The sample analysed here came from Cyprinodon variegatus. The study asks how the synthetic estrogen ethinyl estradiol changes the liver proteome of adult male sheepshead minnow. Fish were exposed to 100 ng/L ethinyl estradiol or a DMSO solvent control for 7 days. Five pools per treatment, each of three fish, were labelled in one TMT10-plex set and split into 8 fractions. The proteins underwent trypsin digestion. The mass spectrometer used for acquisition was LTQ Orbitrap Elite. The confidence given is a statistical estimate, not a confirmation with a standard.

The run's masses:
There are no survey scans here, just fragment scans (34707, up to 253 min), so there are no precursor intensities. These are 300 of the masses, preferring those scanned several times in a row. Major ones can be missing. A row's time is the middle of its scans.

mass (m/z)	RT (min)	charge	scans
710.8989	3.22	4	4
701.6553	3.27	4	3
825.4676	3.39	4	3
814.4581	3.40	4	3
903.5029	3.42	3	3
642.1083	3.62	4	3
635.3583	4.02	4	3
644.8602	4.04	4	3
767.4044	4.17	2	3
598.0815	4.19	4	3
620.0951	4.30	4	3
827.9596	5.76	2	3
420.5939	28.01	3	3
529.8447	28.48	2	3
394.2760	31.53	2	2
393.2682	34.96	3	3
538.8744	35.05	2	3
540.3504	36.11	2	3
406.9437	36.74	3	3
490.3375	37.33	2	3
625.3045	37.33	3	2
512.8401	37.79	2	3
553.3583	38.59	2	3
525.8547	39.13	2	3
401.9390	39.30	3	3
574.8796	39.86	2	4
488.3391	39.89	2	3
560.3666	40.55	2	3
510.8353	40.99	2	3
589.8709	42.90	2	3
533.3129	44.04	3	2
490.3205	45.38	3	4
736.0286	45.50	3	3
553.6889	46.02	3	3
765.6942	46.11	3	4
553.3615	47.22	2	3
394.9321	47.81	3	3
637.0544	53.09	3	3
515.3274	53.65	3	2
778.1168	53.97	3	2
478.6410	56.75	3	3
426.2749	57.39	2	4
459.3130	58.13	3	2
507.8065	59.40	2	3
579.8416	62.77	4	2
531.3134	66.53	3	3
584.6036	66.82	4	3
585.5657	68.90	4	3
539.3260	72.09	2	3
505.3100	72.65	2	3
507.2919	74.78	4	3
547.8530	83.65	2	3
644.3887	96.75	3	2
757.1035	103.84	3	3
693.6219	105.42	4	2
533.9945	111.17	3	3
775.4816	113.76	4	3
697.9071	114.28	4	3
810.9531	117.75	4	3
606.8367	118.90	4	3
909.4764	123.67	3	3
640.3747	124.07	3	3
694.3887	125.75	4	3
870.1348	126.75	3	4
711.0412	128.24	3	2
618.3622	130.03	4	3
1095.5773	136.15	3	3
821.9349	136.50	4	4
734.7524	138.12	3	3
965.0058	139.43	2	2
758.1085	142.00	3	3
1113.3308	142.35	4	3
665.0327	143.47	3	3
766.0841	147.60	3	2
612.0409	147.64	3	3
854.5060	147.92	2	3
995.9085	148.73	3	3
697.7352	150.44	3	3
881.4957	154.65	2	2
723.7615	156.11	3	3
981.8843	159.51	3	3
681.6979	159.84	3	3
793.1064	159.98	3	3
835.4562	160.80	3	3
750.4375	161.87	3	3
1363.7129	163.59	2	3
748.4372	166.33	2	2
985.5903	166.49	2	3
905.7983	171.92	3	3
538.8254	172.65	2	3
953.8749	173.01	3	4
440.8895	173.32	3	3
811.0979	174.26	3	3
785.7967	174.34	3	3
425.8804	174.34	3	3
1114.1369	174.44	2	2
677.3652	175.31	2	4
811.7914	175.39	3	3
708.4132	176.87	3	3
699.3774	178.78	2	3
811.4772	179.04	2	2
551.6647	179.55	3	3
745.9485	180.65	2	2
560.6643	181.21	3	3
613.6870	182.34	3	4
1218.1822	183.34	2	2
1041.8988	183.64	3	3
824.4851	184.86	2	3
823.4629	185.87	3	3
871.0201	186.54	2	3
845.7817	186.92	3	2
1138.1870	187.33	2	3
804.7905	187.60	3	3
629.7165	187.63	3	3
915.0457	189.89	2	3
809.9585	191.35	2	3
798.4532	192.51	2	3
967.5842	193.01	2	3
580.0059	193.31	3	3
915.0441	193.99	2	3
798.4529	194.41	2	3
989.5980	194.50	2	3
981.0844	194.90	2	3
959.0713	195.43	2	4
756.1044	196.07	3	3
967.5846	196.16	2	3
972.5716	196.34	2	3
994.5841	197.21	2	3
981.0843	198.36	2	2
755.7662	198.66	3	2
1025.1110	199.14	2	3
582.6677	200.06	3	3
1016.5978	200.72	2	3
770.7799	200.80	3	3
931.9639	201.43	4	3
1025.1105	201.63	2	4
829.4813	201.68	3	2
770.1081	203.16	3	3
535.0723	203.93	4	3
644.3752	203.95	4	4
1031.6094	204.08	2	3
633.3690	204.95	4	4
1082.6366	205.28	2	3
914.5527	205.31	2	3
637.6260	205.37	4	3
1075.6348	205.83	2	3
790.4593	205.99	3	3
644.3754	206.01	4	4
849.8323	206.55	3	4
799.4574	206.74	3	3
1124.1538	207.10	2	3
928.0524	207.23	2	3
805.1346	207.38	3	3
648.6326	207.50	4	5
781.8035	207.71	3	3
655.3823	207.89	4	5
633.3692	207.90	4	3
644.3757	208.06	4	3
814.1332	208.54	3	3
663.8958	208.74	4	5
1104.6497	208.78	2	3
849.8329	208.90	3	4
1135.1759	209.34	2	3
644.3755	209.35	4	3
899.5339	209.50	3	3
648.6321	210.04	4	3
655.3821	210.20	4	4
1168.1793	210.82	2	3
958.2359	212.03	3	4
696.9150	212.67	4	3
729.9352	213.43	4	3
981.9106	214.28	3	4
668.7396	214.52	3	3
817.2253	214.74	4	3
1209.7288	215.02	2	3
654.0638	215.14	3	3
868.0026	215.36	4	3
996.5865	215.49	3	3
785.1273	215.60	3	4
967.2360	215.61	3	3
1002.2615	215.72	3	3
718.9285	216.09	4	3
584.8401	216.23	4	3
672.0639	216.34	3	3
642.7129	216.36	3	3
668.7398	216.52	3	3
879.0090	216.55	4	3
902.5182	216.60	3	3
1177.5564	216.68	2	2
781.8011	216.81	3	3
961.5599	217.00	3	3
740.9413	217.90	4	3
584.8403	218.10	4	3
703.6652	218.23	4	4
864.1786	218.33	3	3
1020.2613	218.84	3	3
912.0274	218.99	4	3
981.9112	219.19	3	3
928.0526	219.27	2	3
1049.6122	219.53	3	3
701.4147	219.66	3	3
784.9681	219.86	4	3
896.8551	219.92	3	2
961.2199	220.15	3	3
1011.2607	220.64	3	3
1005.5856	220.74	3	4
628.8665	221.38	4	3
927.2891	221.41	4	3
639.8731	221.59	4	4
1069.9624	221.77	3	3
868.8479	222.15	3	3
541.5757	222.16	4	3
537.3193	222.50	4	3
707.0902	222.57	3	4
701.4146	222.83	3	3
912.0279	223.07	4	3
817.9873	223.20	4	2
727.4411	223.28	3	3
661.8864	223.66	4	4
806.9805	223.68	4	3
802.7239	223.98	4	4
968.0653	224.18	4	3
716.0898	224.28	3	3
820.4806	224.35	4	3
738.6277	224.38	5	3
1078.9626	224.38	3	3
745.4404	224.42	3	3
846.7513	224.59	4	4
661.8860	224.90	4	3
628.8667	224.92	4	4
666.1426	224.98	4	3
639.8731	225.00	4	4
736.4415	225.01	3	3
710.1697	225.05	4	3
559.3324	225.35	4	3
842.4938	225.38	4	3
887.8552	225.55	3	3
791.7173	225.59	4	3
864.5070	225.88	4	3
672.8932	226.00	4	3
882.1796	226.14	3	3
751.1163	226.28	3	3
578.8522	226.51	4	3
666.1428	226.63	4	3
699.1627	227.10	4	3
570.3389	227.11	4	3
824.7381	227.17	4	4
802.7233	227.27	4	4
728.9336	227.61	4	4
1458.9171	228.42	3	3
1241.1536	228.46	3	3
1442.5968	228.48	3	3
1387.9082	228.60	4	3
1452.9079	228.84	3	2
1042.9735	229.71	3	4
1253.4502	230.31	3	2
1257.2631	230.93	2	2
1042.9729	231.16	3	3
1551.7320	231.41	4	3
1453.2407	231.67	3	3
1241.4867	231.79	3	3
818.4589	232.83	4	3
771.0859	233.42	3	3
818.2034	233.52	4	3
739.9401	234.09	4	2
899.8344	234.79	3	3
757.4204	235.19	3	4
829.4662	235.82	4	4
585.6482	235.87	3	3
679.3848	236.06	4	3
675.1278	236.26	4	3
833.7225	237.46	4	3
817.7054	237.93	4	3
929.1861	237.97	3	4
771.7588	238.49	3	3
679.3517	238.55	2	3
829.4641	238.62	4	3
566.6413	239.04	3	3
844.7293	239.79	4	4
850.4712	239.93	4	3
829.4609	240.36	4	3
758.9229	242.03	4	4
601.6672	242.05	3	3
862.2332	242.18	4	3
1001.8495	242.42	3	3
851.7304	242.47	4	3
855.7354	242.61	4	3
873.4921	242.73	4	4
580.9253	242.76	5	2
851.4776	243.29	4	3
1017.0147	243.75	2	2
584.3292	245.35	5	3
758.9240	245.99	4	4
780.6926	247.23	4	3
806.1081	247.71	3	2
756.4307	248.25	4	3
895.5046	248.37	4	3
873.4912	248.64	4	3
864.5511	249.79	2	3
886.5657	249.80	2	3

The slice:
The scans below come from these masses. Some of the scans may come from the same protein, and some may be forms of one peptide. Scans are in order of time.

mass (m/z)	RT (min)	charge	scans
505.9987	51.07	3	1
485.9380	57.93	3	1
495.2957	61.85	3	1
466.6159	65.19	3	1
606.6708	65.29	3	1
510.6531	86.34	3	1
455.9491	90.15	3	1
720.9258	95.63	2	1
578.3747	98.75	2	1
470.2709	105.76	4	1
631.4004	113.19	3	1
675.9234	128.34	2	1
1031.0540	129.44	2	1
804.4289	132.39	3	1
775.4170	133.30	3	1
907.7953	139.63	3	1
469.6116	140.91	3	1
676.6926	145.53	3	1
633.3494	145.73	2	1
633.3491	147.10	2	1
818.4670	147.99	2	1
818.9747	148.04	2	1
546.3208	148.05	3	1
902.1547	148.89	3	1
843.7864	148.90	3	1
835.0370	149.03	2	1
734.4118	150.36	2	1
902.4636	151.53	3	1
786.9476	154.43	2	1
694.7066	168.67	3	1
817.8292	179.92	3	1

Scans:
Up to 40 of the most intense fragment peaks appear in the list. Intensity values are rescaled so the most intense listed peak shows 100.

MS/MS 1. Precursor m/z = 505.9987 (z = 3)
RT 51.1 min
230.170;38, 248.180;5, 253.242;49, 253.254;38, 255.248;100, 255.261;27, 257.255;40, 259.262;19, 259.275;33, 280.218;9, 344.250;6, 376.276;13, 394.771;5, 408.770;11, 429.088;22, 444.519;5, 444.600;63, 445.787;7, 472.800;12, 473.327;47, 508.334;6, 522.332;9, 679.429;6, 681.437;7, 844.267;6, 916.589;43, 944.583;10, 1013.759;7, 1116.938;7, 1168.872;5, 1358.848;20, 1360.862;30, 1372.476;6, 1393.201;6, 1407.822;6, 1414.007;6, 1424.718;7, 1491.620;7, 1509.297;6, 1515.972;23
What each peak is:
* 376.276 = y1
* 473.327 = y2
* 408.770 = b3++
* 944.583 = b4
* 472.800 = b4++
* 522.332 = b5++
* 916.589 = a4
* 1515.972 = precursor
* 230.170 = tag ion
Proposed sequence: (+229.16)-K(+229.16)QTQVPK(+229.16) (60%)
Protein: Ribosomal biogenesis factor (A0A3Q2DBF1), if the peptide is right

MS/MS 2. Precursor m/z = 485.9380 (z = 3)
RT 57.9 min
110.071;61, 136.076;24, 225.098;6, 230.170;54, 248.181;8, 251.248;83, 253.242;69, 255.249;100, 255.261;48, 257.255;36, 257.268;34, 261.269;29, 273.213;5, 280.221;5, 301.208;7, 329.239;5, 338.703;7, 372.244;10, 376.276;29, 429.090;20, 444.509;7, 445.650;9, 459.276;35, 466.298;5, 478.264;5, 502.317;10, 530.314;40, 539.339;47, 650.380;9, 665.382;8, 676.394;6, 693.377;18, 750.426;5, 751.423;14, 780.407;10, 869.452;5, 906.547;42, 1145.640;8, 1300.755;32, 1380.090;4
What each peak is:
* 376.276 = y1
* 539.339 = y2
* 676.394 = y3
* 338.703 = y3++
* 301.208 = b1
* 372.244 = b2
* 459.276 = b3
* 530.314 = b4
* 693.377 = b5
* 780.407 = b6
* 273.213 = a1
* 502.317 = a4
* 665.382 = a5
* 110.071 = imm. H
* 136.076 = imm. Y
* 230.170 = tag ion
Proposed sequence: (+229.16)-AASAYSHYK(+229.16) (99%)
Protein: Dehydrogenase/reductase SDR family member 11 (A0A3Q2EE03)

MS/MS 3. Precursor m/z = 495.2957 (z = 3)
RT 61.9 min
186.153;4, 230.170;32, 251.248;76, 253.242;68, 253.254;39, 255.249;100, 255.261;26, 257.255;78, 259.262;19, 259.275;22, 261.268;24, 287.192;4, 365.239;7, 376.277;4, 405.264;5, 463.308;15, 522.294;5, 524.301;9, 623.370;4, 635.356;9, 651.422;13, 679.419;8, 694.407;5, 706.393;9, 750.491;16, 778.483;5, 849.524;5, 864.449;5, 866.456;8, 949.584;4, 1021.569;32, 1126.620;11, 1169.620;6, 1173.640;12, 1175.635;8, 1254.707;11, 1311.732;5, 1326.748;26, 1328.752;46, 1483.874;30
What each peak is:
* 376.277 = y1
* 463.308 = y2
* 287.192 = b1
* 1021.569 = b8
* 230.170 = tag ion
Proposed sequence: (+229.16)-GAYLRGSSSK(+229.16) (45%)
Protein: Hexosyltransferase (A0A3Q2DC86), if the peptide is right

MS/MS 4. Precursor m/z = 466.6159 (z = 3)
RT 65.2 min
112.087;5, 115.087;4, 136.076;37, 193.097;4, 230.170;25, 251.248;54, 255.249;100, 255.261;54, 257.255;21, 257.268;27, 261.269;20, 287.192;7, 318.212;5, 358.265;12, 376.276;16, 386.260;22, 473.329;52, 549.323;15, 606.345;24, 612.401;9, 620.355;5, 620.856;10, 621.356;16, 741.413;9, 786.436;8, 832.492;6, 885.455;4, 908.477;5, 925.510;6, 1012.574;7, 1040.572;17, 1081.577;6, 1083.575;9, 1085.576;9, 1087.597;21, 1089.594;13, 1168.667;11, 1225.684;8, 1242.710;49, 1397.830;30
What each peak is:
* 376.276 = y1
* 473.329 = y2
* 1012.574 = y6
* 287.192 = b1
* 386.260 = b2
* 549.323 = b3
* 606.345 = b4
* 925.510 = b6
* 612.401 = y3-NH3
* 832.492 = y5-NH3
* 908.477 = b6-NH3
* 358.265 = a2
* 1397.830 = precursor
* 112.087 = imm. R-NH3
* 136.076 = imm. Y
* 230.170 = tag ion
Proposed sequence: (+229.16)-GVYGYRPK(+229.16) (99%)
Protein: 2-oxoadipate dehydrogenase complex component E1 (A0A3Q2CPD6)

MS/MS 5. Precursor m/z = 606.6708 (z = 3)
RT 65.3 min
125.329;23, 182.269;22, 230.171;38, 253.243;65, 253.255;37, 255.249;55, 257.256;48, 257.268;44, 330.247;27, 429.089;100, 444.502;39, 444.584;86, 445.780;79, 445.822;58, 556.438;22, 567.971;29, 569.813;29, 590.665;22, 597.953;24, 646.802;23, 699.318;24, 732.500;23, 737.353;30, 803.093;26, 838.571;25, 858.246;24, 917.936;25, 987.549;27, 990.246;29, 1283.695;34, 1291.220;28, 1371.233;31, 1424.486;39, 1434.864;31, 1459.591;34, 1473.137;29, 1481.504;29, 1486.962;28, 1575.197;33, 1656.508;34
What each peak is: nothing assigned
Proposed sequence: no reliable match

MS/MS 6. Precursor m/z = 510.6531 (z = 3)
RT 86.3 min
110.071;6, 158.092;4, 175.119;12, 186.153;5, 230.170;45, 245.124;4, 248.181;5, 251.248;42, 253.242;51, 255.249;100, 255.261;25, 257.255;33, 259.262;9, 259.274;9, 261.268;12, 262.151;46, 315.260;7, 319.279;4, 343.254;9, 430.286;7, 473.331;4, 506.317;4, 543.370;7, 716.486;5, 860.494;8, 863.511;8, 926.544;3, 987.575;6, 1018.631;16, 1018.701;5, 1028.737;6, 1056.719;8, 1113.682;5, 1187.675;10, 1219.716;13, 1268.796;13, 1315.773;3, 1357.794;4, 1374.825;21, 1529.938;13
What each peak is:
* 175.119 = y1
* 262.151 = y2
* 987.575 = y7
* 343.254 = b1
* 430.286 = b2
* 543.370 = b3
* 1056.719 = b6
* 1268.796 = b8
* 158.092 = y1-NH3
* 245.124 = y2-NH3
* 315.260 = a1
* 1529.938 = precursor
* 230.170 = tag ion
Proposed sequence: (+229.16)-ISLVGK(+229.16)PDSR (99%)
Protein: chitinase (A0A3Q2DP18)

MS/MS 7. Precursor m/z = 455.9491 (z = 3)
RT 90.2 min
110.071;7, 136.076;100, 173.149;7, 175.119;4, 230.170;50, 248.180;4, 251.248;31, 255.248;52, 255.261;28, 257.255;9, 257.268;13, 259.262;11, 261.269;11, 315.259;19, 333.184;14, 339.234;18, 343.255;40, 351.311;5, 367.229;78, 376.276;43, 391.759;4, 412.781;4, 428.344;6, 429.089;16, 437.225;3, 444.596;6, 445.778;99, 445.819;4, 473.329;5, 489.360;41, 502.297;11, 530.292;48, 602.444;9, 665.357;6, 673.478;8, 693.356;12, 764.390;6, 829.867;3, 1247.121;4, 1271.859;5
What each peak is:
* 376.276 = y1
* 489.360 = y2
* 602.444 = y3
* 673.478 = y4
* 367.229 = b1
* 530.292 = b2
* 693.356 = b3
* 764.390 = b4
* 339.234 = a1
* 502.297 = a2
* 665.357 = a3
* 110.071 = imm. H
* 136.076 = imm. Y
* 230.170 = tag ion
Proposed sequence: (+229.16)-HYYALLK(+229.16) (99%)
Protein: 2-oxoadipate dehydrogenase complex component E1 (A0A3Q2CPD6)

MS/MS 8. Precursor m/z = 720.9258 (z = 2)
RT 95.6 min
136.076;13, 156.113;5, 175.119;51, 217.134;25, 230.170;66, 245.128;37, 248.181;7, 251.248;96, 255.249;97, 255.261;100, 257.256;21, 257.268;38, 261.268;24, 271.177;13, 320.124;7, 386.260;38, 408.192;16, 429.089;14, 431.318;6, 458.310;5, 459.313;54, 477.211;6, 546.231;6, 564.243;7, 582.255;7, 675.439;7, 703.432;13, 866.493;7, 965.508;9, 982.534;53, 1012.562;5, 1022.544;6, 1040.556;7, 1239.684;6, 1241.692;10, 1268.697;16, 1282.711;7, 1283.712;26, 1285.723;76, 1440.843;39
What each peak is:
* 175.119 = y1
* 982.534 = y8
* 459.313 = b2
* 703.432 = b4
* 866.493 = b5
* 1040.556 = b7
* 271.177 = y2-NH3
* 965.508 = y8-NH3
* 1022.544 = b7-H2O
* 431.318 = a2
* 675.439 = a4
* 1012.562 = a7
* 1440.843 = precursor
* 408.192 = internal PFY
* 582.255 = internal PFYSS
* 136.076 = imm. Y
* 230.170 = tag ion
Proposed sequence: TK(+229.16)PFYSSLLR (99%)
Protein: Nucleoside diphosphate kinase (A0A3Q2DTG4)

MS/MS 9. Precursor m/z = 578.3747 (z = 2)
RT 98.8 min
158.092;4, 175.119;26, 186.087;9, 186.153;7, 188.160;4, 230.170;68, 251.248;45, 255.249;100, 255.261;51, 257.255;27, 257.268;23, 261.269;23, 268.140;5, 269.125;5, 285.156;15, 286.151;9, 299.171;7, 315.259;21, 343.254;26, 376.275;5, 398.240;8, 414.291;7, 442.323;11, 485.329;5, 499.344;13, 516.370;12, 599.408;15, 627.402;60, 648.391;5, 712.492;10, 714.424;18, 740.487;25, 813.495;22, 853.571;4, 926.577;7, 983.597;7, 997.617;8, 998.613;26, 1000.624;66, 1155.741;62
What each peak is:
* 175.119 = y1
* 714.424 = y6
* 813.495 = y7
* 343.254 = b1
* 442.323 = b2
* 499.344 = b3
* 627.402 = b4
* 740.487 = b5
* 853.571 = b6
* 158.092 = y1-NH3
* 286.151 = y2-NH3
* 315.259 = a1
* 599.408 = a4
* 712.492 = a5
* 1155.741 = precursor
* 285.156 = internal VGQ
* 299.171 = internal GQI
* 398.240 = internal VGQI
* 230.170 = tag ion
Proposed sequence: (+229.16)-LVGQIIQR (99%)
Protein: Nucleoside diphosphate kinase (A0A3Q2DTG4)

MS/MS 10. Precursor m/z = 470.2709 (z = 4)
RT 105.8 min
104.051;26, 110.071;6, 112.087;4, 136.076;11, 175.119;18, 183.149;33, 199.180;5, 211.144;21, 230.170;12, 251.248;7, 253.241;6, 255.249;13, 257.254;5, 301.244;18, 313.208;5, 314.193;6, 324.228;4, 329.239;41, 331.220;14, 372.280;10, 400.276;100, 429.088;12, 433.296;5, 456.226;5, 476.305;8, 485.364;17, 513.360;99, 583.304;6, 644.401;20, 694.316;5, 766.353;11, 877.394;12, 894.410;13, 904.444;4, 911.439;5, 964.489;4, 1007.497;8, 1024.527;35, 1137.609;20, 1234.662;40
What each peak is:
* 175.119 = y1
* 331.220 = y2
* 583.304 = y4
* 911.439 = y7
* 456.226 = y7++
* 1024.527 = y8
* 1137.609 = y9
* 1234.662 = y10
* 329.239 = b1
* 400.276 = b2
* 513.360 = b3
* 644.401 = b4
* 313.208 = y2-H2O
* 314.193 = y2-NH3
* 766.353 = y6-NH3
* 894.410 = y7-NH3
* 1007.497 = y8-NH3
* 301.244 = a1
* 372.280 = a2
* 485.364 = a3
* 183.149 = internal PL-CO
* 211.144 = internal PL
* 324.228 = internal PLL
* 104.051 = imm. M
* 110.071 = imm. H
* 112.087 = imm. R-NH3
* 230.170 = tag ion
Proposed sequence: (+229.16)-VALMPLLQAEHDRR (99%)
Protein: NADH dehydrogenase [ubiquinone] 1 alpha subcomplex subunit 13 (A0A3Q2DTT1)

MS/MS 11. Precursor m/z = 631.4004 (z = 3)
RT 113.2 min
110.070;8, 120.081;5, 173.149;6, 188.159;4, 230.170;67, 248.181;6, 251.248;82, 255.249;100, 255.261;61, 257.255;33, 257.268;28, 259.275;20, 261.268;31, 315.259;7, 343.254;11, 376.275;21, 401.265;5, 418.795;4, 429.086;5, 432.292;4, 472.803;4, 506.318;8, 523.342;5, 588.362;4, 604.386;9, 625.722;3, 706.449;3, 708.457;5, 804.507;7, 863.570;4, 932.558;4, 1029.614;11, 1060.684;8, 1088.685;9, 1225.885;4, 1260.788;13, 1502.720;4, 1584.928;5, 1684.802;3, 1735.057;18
What each peak is:
* 376.275 = y1
* 604.386 = y3
* 804.507 = y5
* 932.558 = y6
* 1029.614 = y7
* 343.254 = b1
* 506.318 = b2
* 863.570 = b3
* 432.292 = b3++
* 1088.685 = b5
* 588.362 = b6++
* 315.259 = a1
* 1060.684 = a5
* 625.722 = precursor-NH3+++
* 230.170 = tag ion
Proposed sequence: (+229.16)-LYK(+229.16)PQSLLDK(+229.16) (99%)
Protein: FERM domain containing kindlin 2 (A0A3Q2EK16)

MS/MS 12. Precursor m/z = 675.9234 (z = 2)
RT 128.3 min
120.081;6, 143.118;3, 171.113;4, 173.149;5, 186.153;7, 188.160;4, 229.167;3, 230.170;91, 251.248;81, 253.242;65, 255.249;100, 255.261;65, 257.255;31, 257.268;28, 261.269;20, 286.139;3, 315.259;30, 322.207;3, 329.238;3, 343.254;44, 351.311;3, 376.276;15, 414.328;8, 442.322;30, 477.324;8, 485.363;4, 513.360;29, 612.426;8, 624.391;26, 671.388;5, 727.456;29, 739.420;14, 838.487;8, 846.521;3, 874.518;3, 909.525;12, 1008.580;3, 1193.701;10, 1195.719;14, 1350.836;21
What each peak is:
* 376.276 = y1
* 477.324 = y2
* 624.391 = y3
* 739.420 = y4
* 838.487 = y5
* 909.525 = y6
* 343.254 = b1
* 442.322 = b2
* 513.360 = b3
* 612.426 = b4
* 727.456 = b5
* 874.518 = b6
* 315.259 = a1
* 414.328 = a2
* 485.363 = a3
* 1350.836 = precursor
* 286.139 = internal AVD
* 120.081 = imm. F
* 230.170 = tag ion
Proposed sequence: (+229.16)-LVAVDFTK(+229.16) (99%)
Protein: Si:ch211-200p22.4 (A0A3Q2CSR4)

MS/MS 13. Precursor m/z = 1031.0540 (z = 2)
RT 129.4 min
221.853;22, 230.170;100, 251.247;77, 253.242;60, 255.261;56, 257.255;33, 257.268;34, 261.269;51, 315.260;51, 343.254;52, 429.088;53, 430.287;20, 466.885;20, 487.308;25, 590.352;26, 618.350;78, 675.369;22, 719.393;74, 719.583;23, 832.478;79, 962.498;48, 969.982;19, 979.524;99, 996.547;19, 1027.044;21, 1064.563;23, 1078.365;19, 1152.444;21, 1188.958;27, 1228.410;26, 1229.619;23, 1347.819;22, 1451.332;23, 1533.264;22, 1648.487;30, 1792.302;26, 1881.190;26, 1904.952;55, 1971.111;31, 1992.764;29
What each peak is:
* 979.524 = y9
* 1229.619 = y11
* 343.254 = b1
* 430.287 = b2
* 487.308 = b3
* 618.350 = b4
* 719.393 = b5
* 832.478 = b6
* 962.498 = y9-NH3
* 1064.563 = b8-H2O
* 315.260 = a1
* 590.352 = a4
* 230.170 = tag ion
Proposed sequence: (+229.16)-LSGMTLYSPPPTNLQGR (90%)
Protein: 2-oxoadipate dehydrogenase complex component E1 (A0A3Q2CPD6)

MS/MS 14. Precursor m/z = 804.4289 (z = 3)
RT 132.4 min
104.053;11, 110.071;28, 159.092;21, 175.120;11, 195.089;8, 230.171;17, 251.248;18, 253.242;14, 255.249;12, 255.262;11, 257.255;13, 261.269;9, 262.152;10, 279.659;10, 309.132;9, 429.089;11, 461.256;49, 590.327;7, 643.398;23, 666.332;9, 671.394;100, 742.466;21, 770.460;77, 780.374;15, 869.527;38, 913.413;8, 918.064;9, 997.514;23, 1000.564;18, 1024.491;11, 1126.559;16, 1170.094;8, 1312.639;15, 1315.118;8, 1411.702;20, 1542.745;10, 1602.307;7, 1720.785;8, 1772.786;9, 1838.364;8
What each peak is:
* 175.120 = y1
* 262.152 = y2
* 590.327 = y5
* 997.514 = y9
* 1126.559 = y10
* 1312.639 = y11
* 1411.702 = y12
* 1542.745 = y13
* 461.256 = b3
* 671.394 = b5
* 770.460 = b6
* 869.527 = b7
* 1000.564 = b8
* 643.398 = a5
* 742.466 = a6
* 195.089 = internal GH
* 309.132 = internal GHN
* 104.053 = imm. M
* 110.071 = imm. H
* 159.092 = imm. W
* 230.171 = tag ion
Proposed sequence: (+229.16)-SSGPLVVMVWEGHNVVQTSR (99%)
Protein: Nucleoside diphosphate kinase (A0A3Q2DTG4)

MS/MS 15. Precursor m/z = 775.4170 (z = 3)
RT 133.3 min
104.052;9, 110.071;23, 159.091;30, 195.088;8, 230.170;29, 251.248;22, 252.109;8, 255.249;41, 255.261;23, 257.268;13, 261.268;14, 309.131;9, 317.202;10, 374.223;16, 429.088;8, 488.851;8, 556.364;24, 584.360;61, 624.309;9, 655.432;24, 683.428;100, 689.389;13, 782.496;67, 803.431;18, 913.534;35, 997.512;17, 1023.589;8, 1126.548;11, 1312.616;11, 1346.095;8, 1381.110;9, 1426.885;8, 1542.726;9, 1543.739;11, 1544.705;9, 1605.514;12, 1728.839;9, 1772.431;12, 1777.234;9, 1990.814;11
Relative to scan 14, the neutral mass is about 87.04 Da lighter. Shared peaks include that scan's y9, y10, y11 and y13. Shifted by that mass: scan 14's b3 to 374.223 (b2 here), b5 to 584.360 (b4 here), b6 to 683.428 (b5 here), b7 to 782.496 (b6 here), b8 to 913.534 (b7 here).
What each peak is:
* 689.389 = y6
* 803.431 = y7
* 997.512 = y9
* 1126.548 = y10
* 1312.616 = y11
* 1542.726 = y13
* 317.202 = b1
* 374.223 = b2
* 584.360 = b4
* 683.428 = b5
* 782.496 = b6
* 913.534 = b7
* 556.364 = a4
* 655.432 = a5
* 195.088 = internal GH
* 252.109 = internal HN
* 309.131 = internal GHN
* 104.052 = imm. M
* 110.071 = imm. H
* 159.091 = imm. W
* 230.170 = tag ion
* 1543.739 = y13 iso1
Proposed sequence: (+229.16)-SGPLVVMVWEGHNVVQTSR (99%)
Protein: Nucleoside diphosphate kinase (A0A3Q2DTG4)

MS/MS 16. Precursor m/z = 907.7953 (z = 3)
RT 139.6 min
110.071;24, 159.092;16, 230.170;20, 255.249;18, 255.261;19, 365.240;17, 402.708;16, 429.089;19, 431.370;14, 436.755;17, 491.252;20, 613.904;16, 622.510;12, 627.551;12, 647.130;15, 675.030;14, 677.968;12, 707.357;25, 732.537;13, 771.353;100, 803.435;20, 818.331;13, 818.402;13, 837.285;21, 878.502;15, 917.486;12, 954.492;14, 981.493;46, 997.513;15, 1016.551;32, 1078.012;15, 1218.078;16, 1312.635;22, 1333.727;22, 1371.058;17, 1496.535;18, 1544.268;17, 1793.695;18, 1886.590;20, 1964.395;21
Against scan 14, this peptide measures about 310.10 Da heavier. Shared peaks include that scan's y9 and y11. Shifted by that mass: scan 14's b3 to 771.353 (b5 here), b5 to 981.493 (b7 here).
What each peak is:
* 491.252 = y4
* 803.435 = y7
* 997.513 = y9
* 1312.635 = y11
* 771.353 = b5
* 981.493 = b7
* 707.357 = b5-CH4SO
* 917.486 = b7-CH4SO
* 365.240 = a1
* 110.071 = imm. H
* 159.092 = imm. W
* 230.170 = tag ion
Proposed sequence: (+229.16)-YM(+15.99)SSGPLVVMVWEGHNVVQTSR (90%)
Protein: Nucleoside diphosphate kinase (A0A3Q2DTG4)

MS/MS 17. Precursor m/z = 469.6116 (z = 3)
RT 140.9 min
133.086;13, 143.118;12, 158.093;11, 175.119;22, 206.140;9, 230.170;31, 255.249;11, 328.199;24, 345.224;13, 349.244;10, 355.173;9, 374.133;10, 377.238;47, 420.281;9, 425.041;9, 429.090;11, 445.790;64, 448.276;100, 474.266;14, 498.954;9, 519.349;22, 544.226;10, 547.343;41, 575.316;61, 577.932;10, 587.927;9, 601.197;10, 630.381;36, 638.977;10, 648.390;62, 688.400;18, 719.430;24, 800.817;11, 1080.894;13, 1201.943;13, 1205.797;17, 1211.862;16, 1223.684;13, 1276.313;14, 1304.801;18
What each peak is:
* 175.119 = y1
* 345.224 = y3
* 474.266 = y4
* 575.316 = y5
* 688.400 = y6
* 377.238 = b1
* 448.276 = b2
* 547.343 = b3
* 648.390 = b4
* 719.430 = b5
* 158.093 = y1-NH3
* 328.199 = y3-NH3
* 630.381 = b4-H2O
* 349.244 = a1
* 420.281 = a2
* 519.349 = a3
* 230.170 = tag ion
Proposed sequence: (+229.16)-FAVTALTEGLR (95%)
Protein: Dehydrogenase/reductase SDR family member 11 (A0A3Q2EE03)

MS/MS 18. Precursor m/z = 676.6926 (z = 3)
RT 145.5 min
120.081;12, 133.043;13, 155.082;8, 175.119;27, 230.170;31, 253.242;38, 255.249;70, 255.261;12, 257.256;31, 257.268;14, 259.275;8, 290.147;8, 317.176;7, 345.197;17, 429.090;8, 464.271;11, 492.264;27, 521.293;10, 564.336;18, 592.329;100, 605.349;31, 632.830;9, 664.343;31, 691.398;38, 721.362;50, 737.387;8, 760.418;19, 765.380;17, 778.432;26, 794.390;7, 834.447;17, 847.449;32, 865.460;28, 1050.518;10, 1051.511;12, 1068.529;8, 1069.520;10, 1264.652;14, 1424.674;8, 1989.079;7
What each peak is:
* 175.119 = y1
* 664.343 = y6
* 721.362 = y7
* 834.447 = y8
* 1050.518 = y10
* 464.271 = b2
* 521.293 = b3
* 592.329 = b4
* 691.398 = b5
* 778.432 = b6
* 865.460 = b7
* 760.418 = b6-H2O
* 847.449 = b7-H2O
* 564.336 = a4
* 155.082 = internal GP
* 120.081 = imm. F
* 230.170 = tag ion
Proposed sequence: (+229.16)-FSGAVSSLSELGPGTSFR (99%)
Protein: 2-oxoadipate dehydrogenase complex component E1 (A0A3Q2CPD6)

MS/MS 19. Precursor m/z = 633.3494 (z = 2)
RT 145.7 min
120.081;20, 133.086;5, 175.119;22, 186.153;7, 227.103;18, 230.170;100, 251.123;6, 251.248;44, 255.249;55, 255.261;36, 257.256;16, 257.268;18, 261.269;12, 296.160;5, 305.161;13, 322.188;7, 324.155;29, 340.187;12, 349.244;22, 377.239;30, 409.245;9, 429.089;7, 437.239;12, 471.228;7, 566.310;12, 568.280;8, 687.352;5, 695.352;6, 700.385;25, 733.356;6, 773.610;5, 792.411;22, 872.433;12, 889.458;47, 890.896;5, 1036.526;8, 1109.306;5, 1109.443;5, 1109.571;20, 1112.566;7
What each peak is:
* 175.119 = y1
* 322.188 = y2
* 566.310 = y4
* 695.352 = y5
* 792.411 = y6
* 889.458 = y7
* 377.239 = b1
* 700.385 = b4
* 305.161 = y2-NH3
* 872.433 = y7-NH3
* 349.244 = a1
* 324.155 = internal PPE
* 340.187 = internal PEL
* 437.239 = internal PPEL
* 471.228 = internal PELM
* 568.280 = internal PPELM
* 120.081 = imm. F
* 230.170 = tag ion
Proposed sequence: (+229.16)-FPPELMFR (99%)
Protein: 2-oxoadipate dehydrogenase complex component E1 (A0A3Q2CPD6)

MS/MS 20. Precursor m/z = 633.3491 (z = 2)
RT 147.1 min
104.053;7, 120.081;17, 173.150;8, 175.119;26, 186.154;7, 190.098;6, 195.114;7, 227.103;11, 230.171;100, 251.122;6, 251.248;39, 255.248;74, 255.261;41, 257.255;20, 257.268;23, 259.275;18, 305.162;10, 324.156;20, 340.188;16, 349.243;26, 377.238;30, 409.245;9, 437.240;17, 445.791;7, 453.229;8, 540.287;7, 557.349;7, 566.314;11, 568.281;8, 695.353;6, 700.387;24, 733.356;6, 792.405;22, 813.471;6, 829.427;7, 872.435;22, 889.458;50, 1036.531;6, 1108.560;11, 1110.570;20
The same precursor as scan 19. Shared peaks include that scan's b1, b4, y1, y4, y5, y6 and y7.
What each peak is:
* 175.119 = y1
* 453.229 = y3
* 566.314 = y4
* 695.353 = y5
* 792.405 = y6
* 889.458 = y7
* 377.238 = b1
* 700.387 = b4
* 813.471 = b5
* 305.162 = y2-NH3
* 872.435 = y7-NH3
* 349.243 = a1
* 324.156 = internal PPE
* 340.188 = internal PEL
* 437.240 = internal PPEL
* 568.281 = internal PPELM
* 104.053 = imm. M
* 120.081 = imm. F
* 230.171 = tag ion
Proposed sequence: (+229.16)-FPPELMFR (99%)
Protein: 2-oxoadipate dehydrogenase complex component E1 (A0A3Q2CPD6)

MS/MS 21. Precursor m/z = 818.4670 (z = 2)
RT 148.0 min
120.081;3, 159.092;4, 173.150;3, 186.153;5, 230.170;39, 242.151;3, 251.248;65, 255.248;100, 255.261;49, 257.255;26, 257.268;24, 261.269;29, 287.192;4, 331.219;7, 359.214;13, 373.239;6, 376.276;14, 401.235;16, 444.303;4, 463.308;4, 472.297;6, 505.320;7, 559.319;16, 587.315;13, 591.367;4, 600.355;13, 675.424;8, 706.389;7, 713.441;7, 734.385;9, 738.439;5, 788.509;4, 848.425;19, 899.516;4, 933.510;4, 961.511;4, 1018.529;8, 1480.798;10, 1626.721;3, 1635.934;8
What each peak is:
* 376.276 = y1
* 505.320 = y2
* 675.424 = y4
* 788.509 = y5
* 287.192 = b1
* 401.235 = b2
* 587.315 = b3
* 734.385 = b4
* 848.425 = b5
* 961.511 = b6
* 1018.529 = b7
* 373.239 = a2
* 559.319 = a3
* 706.389 = a4
* 933.510 = a6
* 1635.934 = precursor
* 120.081 = imm. F
* 159.092 = imm. W
* 230.170 = tag ion
Proposed sequence: (+229.16)-GNWFNLGIEK(+229.16) (99%)
Protein: Cathepsin Z (A0A3Q2CZN3)
Likely interfering peptide: (+229.16)-EIQLWFQSK(+229.16) (2+, m/z 818.97): y2 463.308, b2 472.297, y3 591.367, b3 600.355, b4 713.441, y4 738.439, b5 899.516

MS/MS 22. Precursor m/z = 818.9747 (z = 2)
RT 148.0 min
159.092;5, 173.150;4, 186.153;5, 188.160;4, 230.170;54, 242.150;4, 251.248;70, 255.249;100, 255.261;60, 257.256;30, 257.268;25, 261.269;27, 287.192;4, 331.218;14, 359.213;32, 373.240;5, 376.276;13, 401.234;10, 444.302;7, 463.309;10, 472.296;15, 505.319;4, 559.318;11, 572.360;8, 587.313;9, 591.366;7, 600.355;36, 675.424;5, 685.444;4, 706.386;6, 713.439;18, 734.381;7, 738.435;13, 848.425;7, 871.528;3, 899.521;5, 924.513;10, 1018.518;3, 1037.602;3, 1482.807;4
What each peak is:
* 376.276 = y1
* 463.309 = y2
* 591.366 = y3
* 738.435 = y4
* 924.513 = y5
* 1037.602 = y6
* 359.213 = b1
* 472.296 = b2
* 600.355 = b3
* 713.439 = b4
* 899.521 = b5
* 331.218 = a1
* 444.302 = a2
* 572.360 = a3
* 685.444 = a4
* 871.528 = a5
* 159.092 = imm. W
* 230.170 = tag ion
Proposed sequence: (+229.16)-EIQLWFQSK(+229.16) (99%)
Protein: Nucleoside diphosphate kinase (A0A3Q2DTG4)
Likely interfering peptide: (+229.16)-GNWFNLGIEK(+229.16) (2+, m/z 818.47): b2 401.234, y2 505.319, b3 587.313, y4 675.424, b4 734.381, b5 848.425

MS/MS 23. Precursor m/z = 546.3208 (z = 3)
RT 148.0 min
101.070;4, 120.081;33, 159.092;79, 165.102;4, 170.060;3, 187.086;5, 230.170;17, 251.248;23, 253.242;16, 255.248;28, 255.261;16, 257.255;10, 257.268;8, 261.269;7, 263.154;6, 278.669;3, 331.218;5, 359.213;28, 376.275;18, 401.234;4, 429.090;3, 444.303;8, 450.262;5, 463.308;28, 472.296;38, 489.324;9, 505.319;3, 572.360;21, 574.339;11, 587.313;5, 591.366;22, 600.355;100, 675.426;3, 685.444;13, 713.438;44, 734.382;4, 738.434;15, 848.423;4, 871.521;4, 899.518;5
Same neutral mass as scan 22, at another charge and at about the same time. Shared peaks include scan 22's b2, b3, b4, b5, y1, y2, y3 and y4.
What each peak is:
* 376.275 = y1
* 463.308 = y2
* 591.366 = y3
* 738.434 = y4
* 359.213 = b1
* 472.296 = b2
* 600.355 = b3
* 713.438 = b4
* 899.518 = b5
* 574.339 = y3-NH3
* 331.218 = a1
* 444.303 = a2
* 572.360 = a3
* 685.444 = a4
* 871.521 = a5
* 101.070 = imm. Q
* 120.081 = imm. F
* 159.092 = imm. W
* 230.170 = tag ion
Proposed sequence: (+229.16)-EIQLWFQSK(+229.16) (99%)
Protein: Nucleoside diphosphate kinase (A0A3Q2DTG4)

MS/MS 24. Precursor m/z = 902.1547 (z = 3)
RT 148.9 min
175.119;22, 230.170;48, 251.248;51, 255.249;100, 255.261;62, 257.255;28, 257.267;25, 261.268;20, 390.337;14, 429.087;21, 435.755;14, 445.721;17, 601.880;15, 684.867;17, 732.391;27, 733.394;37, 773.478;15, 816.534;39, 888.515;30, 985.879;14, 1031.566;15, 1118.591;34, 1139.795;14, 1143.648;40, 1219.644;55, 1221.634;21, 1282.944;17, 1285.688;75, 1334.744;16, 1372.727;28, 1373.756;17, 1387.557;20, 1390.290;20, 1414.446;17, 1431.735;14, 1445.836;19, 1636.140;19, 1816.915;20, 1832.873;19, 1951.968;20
What each peak is:
* 175.119 = y1
* 1031.566 = y11
* 1118.591 = y12
* 1219.644 = y13
* 1816.915 = y18
* 773.478 = b3
* 888.515 = b4
* 1285.688 = b7
* 1372.727 = b8
* 435.755 = b4-H2O++
* 1221.634 = b20-NH3++
* 230.170 = tag ion
Proposed sequence: (+229.16)-GK(+229.16)EDPWNSITSGAMTGAILAAR (90%)
Protein: Mitochondrial import inner membrane translocase subunit TIM17 (A0A3Q2DZU4)

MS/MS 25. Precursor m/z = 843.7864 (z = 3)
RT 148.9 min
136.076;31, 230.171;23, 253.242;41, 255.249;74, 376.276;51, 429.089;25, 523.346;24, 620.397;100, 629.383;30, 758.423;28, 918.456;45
What each peak is:
* 376.276 = y1
* 523.346 = y2
* 620.397 = y3
* 629.383 = b4
* 758.423 = b5
* 918.456 = b6
* 136.076 = imm. Y
* 230.171 = tag ion
Proposed sequence: (+229.16)-NLATEC(+57.02)QSSGYSGVLIPFK(+229.16) (90%)
Protein: Dehydrogenase/reductase SDR family member 11 (A0A3Q2EE03)

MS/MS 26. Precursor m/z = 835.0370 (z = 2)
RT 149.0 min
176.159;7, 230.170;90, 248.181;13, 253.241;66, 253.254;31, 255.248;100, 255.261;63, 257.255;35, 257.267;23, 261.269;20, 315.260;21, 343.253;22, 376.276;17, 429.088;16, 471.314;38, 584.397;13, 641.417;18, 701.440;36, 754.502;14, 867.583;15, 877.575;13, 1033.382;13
What each peak is:
* 376.276 = y1
* 701.440 = y4
* 343.253 = b1
* 471.314 = b2
* 584.397 = b3
* 641.417 = b4
* 754.502 = b5
* 867.583 = b6
* 315.260 = a1
* 230.170 = tag ion
Proposed sequence: (+229.16)-IQLGLLTPVEK(+229.16) (99%)
Protein: DENN/MADD domain containing 4C (A0A3Q2E7N4)

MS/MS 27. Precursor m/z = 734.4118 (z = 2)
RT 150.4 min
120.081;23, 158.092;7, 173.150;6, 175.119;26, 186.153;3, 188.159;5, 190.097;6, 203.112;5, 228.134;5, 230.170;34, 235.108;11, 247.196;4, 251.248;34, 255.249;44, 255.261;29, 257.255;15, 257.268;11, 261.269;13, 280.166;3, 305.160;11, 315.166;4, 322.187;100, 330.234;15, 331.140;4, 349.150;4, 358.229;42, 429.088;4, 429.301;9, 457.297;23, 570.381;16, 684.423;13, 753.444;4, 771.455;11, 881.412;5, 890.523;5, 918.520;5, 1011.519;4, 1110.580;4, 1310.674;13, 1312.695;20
What each peak is:
* 175.119 = y1
* 322.187 = y2
* 1011.519 = y8
* 358.229 = b1
* 457.297 = b2
* 570.381 = b3
* 684.423 = b4
* 771.455 = b5
* 918.520 = b6
* 158.092 = y1-NH3
* 305.160 = y2-NH3
* 881.412 = y7-NH3
* 753.444 = b5-H2O
* 330.234 = a1
* 429.301 = a2
* 890.523 = a6
* 228.134 = internal IN
* 235.108 = internal SF
* 315.166 = internal INS
* 331.140 = internal NSF-H2O
* 349.150 = internal NSF
* 120.081 = imm. F
* 230.170 = tag ion
Proposed sequence: (+229.16)-QVINSFLDFR (99%)
Protein: N-acyl-aliphatic-L-amino acid amidohydrolase (A0A3Q2D1Z6)

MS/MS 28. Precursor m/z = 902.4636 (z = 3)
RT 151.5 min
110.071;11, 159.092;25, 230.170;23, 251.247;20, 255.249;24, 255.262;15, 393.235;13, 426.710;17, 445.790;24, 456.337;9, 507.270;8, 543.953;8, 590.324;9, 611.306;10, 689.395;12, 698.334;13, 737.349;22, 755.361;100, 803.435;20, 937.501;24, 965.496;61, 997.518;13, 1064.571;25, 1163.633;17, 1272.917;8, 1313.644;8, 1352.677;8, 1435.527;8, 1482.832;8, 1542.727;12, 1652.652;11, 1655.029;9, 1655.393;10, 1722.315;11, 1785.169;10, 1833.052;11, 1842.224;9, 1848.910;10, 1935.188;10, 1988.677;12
Against scan 16, the neutral mass is about 16.00 Da lighter. Shared peaks include scan 16's y7 and y9. Shifted by that mass: that scan's b5 to 755.361, b7 to 965.496.
What each peak is:
* 590.324 = y5
* 689.395 = y6
* 803.435 = y7
* 997.518 = y9
* 393.235 = b1
* 611.306 = b3
* 698.334 = b4
* 755.361 = b5
* 965.496 = b7
* 1064.571 = b8
* 1163.633 = b9
* 737.349 = b5-H2O
* 937.501 = a7
* 110.071 = imm. H
* 159.092 = imm. W
* 230.170 = tag ion
Proposed sequence: (+229.16)-YMSSGPLVVMVWEGHNVVQTSR (99%)
Protein: Nucleoside diphosphate kinase (A0A3Q2DTG4)

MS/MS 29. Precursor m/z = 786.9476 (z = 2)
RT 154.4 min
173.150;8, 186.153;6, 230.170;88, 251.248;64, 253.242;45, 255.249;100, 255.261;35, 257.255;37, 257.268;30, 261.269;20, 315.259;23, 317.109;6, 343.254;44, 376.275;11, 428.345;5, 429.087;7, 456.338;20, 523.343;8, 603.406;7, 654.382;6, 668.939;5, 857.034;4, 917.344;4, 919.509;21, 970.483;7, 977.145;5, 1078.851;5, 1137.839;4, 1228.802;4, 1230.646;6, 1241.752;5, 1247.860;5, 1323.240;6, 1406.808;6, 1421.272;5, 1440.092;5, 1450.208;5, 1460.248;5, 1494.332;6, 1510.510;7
What each peak is:
* 376.275 = y1
* 523.343 = y2
* 654.382 = y3
* 970.483 = y6
* 1230.646 = y8
* 343.254 = b1
* 456.338 = b2
* 603.406 = b3
* 919.509 = b6
* 315.259 = a1
* 428.345 = a2
* 317.109 = internal SND
* 230.170 = tag ion
Proposed sequence: (+229.16)-LIFSNDMFK(+229.16) (99%)
Protein: Poly [ADP-ribose] polymerase (A0A3Q2DKA8)

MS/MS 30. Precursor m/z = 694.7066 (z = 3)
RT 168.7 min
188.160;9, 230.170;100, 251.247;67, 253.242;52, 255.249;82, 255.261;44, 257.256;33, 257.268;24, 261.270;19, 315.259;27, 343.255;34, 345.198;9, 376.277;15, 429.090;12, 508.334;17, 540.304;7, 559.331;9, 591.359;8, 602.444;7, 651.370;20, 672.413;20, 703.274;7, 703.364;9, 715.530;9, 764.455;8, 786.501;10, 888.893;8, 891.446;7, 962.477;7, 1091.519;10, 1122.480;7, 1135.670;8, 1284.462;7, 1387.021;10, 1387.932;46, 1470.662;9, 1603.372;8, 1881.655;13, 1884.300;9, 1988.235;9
What each peak is:
* 376.277 = y1
* 651.370 = y4
* 764.455 = y5
* 540.304 = b2
* 703.364 = b3
* 891.446 = b5
* 962.477 = b6
* 1091.519 = b7
* 230.170 = tag ion
Proposed sequence: (+229.16)-YFYSTAEQVLSGMK(+229.16) (90%)
Protein: Thioredoxin domain-containing protein 12 (A0A3Q2D0S1)

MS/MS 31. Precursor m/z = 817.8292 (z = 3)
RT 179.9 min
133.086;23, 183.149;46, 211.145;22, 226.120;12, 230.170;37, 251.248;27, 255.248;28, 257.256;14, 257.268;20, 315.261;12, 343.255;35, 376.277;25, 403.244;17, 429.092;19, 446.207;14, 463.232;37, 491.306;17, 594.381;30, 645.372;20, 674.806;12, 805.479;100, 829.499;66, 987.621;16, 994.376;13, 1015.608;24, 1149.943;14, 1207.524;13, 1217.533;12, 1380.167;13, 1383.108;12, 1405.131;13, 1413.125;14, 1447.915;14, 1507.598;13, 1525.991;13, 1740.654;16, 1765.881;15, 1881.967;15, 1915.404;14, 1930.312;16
What each peak is:
* 376.277 = y1
* 491.306 = y2
* 829.499 = y5
* 343.255 = b1
* 594.381 = b4
* 805.479 = b6
* 1015.608 = b8
* 315.261 = a1
* 987.621 = a8
* 463.232 = internal PPGPN
* 230.170 = tag ion
Proposed sequence: (+229.16)-LPPGPNPLPLIGNLPQIDK(+229.16) (90%)
Protein: Cytochrome P450 2G1-like (A0A3Q2FQG3)

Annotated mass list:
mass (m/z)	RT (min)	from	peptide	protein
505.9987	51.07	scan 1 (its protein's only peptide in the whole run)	(+229.16)-K(+229.16)QTQVPK(+229.16) (uncertain)	Ribosomal biogenesis factor (A0A3Q2DBF1), if the peptide is right (rests on one peptide)
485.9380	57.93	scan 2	(+229.16)-AASAYSHYK(+229.16)	Dehydrogenase/reductase SDR family member 11 (A0A3Q2EE03)
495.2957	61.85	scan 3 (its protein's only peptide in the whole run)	(+229.16)-GAYLRGSSSK(+229.16) (only a guess)	Hexosyltransferase (A0A3Q2DC86), if the peptide is right (rests on one peptide)
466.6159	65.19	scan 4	(+229.16)-GVYGYRPK(+229.16)	2-oxoadipate dehydrogenase complex component E1 (A0A3Q2CPD6)
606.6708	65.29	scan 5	no label	-
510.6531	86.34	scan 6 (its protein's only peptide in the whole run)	(+229.16)-ISLVGK(+229.16)PDSR	chitinase (A0A3Q2DP18) (rests on one peptide)
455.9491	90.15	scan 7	(+229.16)-HYYALLK(+229.16)	2-oxoadipate dehydrogenase complex component E1 (A0A3Q2CPD6)
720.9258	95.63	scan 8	TK(+229.16)PFYSSLLR	Nucleoside diphosphate kinase (A0A3Q2DTG4)
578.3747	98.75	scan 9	(+229.16)-LVGQIIQR	Nucleoside diphosphate kinase (A0A3Q2DTG4)
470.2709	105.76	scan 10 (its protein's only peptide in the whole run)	(+229.16)-VALMPLLQAEHDRR	NADH dehydrogenase [ubiquinone] 1 alpha subcomplex subunit 13 (A0A3Q2DTT1) (rests on one peptide)
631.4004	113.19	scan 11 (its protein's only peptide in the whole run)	(+229.16)-LYK(+229.16)PQSLLDK(+229.16)	FERM domain containing kindlin 2 (A0A3Q2EK16) (rests on one peptide)
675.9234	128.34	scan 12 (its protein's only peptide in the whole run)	(+229.16)-LVAVDFTK(+229.16)	Si:ch211-200p22.4 (A0A3Q2CSR4) (rests on one peptide)
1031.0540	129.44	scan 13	(+229.16)-LSGMTLYSPPPTNLQGR	2-oxoadipate dehydrogenase complex component E1 (A0A3Q2CPD6)
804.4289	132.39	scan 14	(+229.16)-SSGPLVVMVWEGHNVVQTSR	Nucleoside diphosphate kinase (A0A3Q2DTG4)
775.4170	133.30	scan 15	(+229.16)-SGPLVVMVWEGHNVVQTSR	Nucleoside diphosphate kinase (A0A3Q2DTG4)
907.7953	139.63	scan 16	(+229.16)-YM(+15.99)SSGPLVVMVWEGHNVVQTSR	Nucleoside diphosphate kinase (A0A3Q2DTG4)
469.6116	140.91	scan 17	(+229.16)-FAVTALTEGLR	Dehydrogenase/reductase SDR family member 11 (A0A3Q2EE03)
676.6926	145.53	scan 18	(+229.16)-FSGAVSSLSELGPGTSFR	2-oxoadipate dehydrogenase complex component E1 (A0A3Q2CPD6)
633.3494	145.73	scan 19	(+229.16)-FPPELMFR	2-oxoadipate dehydrogenase complex component E1 (A0A3Q2CPD6)
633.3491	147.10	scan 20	(+229.16)-FPPELMFR	2-oxoadipate dehydrogenase complex component E1 (A0A3Q2CPD6)
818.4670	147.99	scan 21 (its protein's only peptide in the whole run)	(+229.16)-GNWFNLGIEK(+229.16)	Cathepsin Z (A0A3Q2CZN3) (rests on one peptide)
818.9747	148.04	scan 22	(+229.16)-EIQLWFQSK(+229.16)	Nucleoside diphosphate kinase (A0A3Q2DTG4)
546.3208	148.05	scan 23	(+229.16)-EIQLWFQSK(+229.16)	Nucleoside diphosphate kinase (A0A3Q2DTG4)
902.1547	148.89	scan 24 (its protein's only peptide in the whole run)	(+229.16)-GK(+229.16)EDPWNSITSGAMTGAILAAR	Mitochondrial import inner membrane translocase subunit TIM17 (A0A3Q2DZU4) (rests on one peptide)
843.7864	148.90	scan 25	(+229.16)-NLATEC(+57.02)QSSGYSGVLIPFK(+229.16)	Dehydrogenase/reductase SDR family member 11 (A0A3Q2EE03)
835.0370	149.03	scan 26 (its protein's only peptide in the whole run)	(+229.16)-IQLGLLTPVEK(+229.16)	DENN/MADD domain containing 4C (A0A3Q2E7N4) (rests on one peptide)
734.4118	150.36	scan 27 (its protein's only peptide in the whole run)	(+229.16)-QVINSFLDFR	N-acyl-aliphatic-L-amino acid amidohydrolase (A0A3Q2D1Z6) (rests on one peptide)
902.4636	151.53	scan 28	(+229.16)-YMSSGPLVVMVWEGHNVVQTSR	Nucleoside diphosphate kinase (A0A3Q2DTG4)
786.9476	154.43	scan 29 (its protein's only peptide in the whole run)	(+229.16)-LIFSNDMFK(+229.16)	Poly [ADP-ribose] polymerase (A0A3Q2DKA8) (rests on one peptide)
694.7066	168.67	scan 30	(+229.16)-YFYSTAEQVLSGMK(+229.16)	Thioredoxin domain-containing protein 12 (A0A3Q2D0S1)
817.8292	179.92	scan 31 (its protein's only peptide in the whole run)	(+229.16)-LPPGPNPLPLIGNLPQIDK(+229.16)	Cytochrome P450 2G1-like (A0A3Q2FQG3) (rests on one peptide)

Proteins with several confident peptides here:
- Scans 2, 17 and 25: 3 peptides of Dehydrogenase/reductase SDR family member 11 (A0A3Q2EE03). These scans cover residues 45-63, 166-176 and 212-220 of its 255 residues.
- Scans 4, 7, 13, 18, 19 and 20: 5 peptides of 2-oxoadipate dehydrogenase complex component E1 (A0A3Q2CPD6). These scans cover residues 32-39, 241-248, 497-513, 777-794 and 817-823 of its 923 residues.
- Scans 8, 9, 14, 15, 16, 22, 23 and 28: 6 peptides of Nucleoside diphosphate kinase (A0A3Q2DTG4). These scans cover residues 64-71, 101-132 and 173-181 of its 197 residues.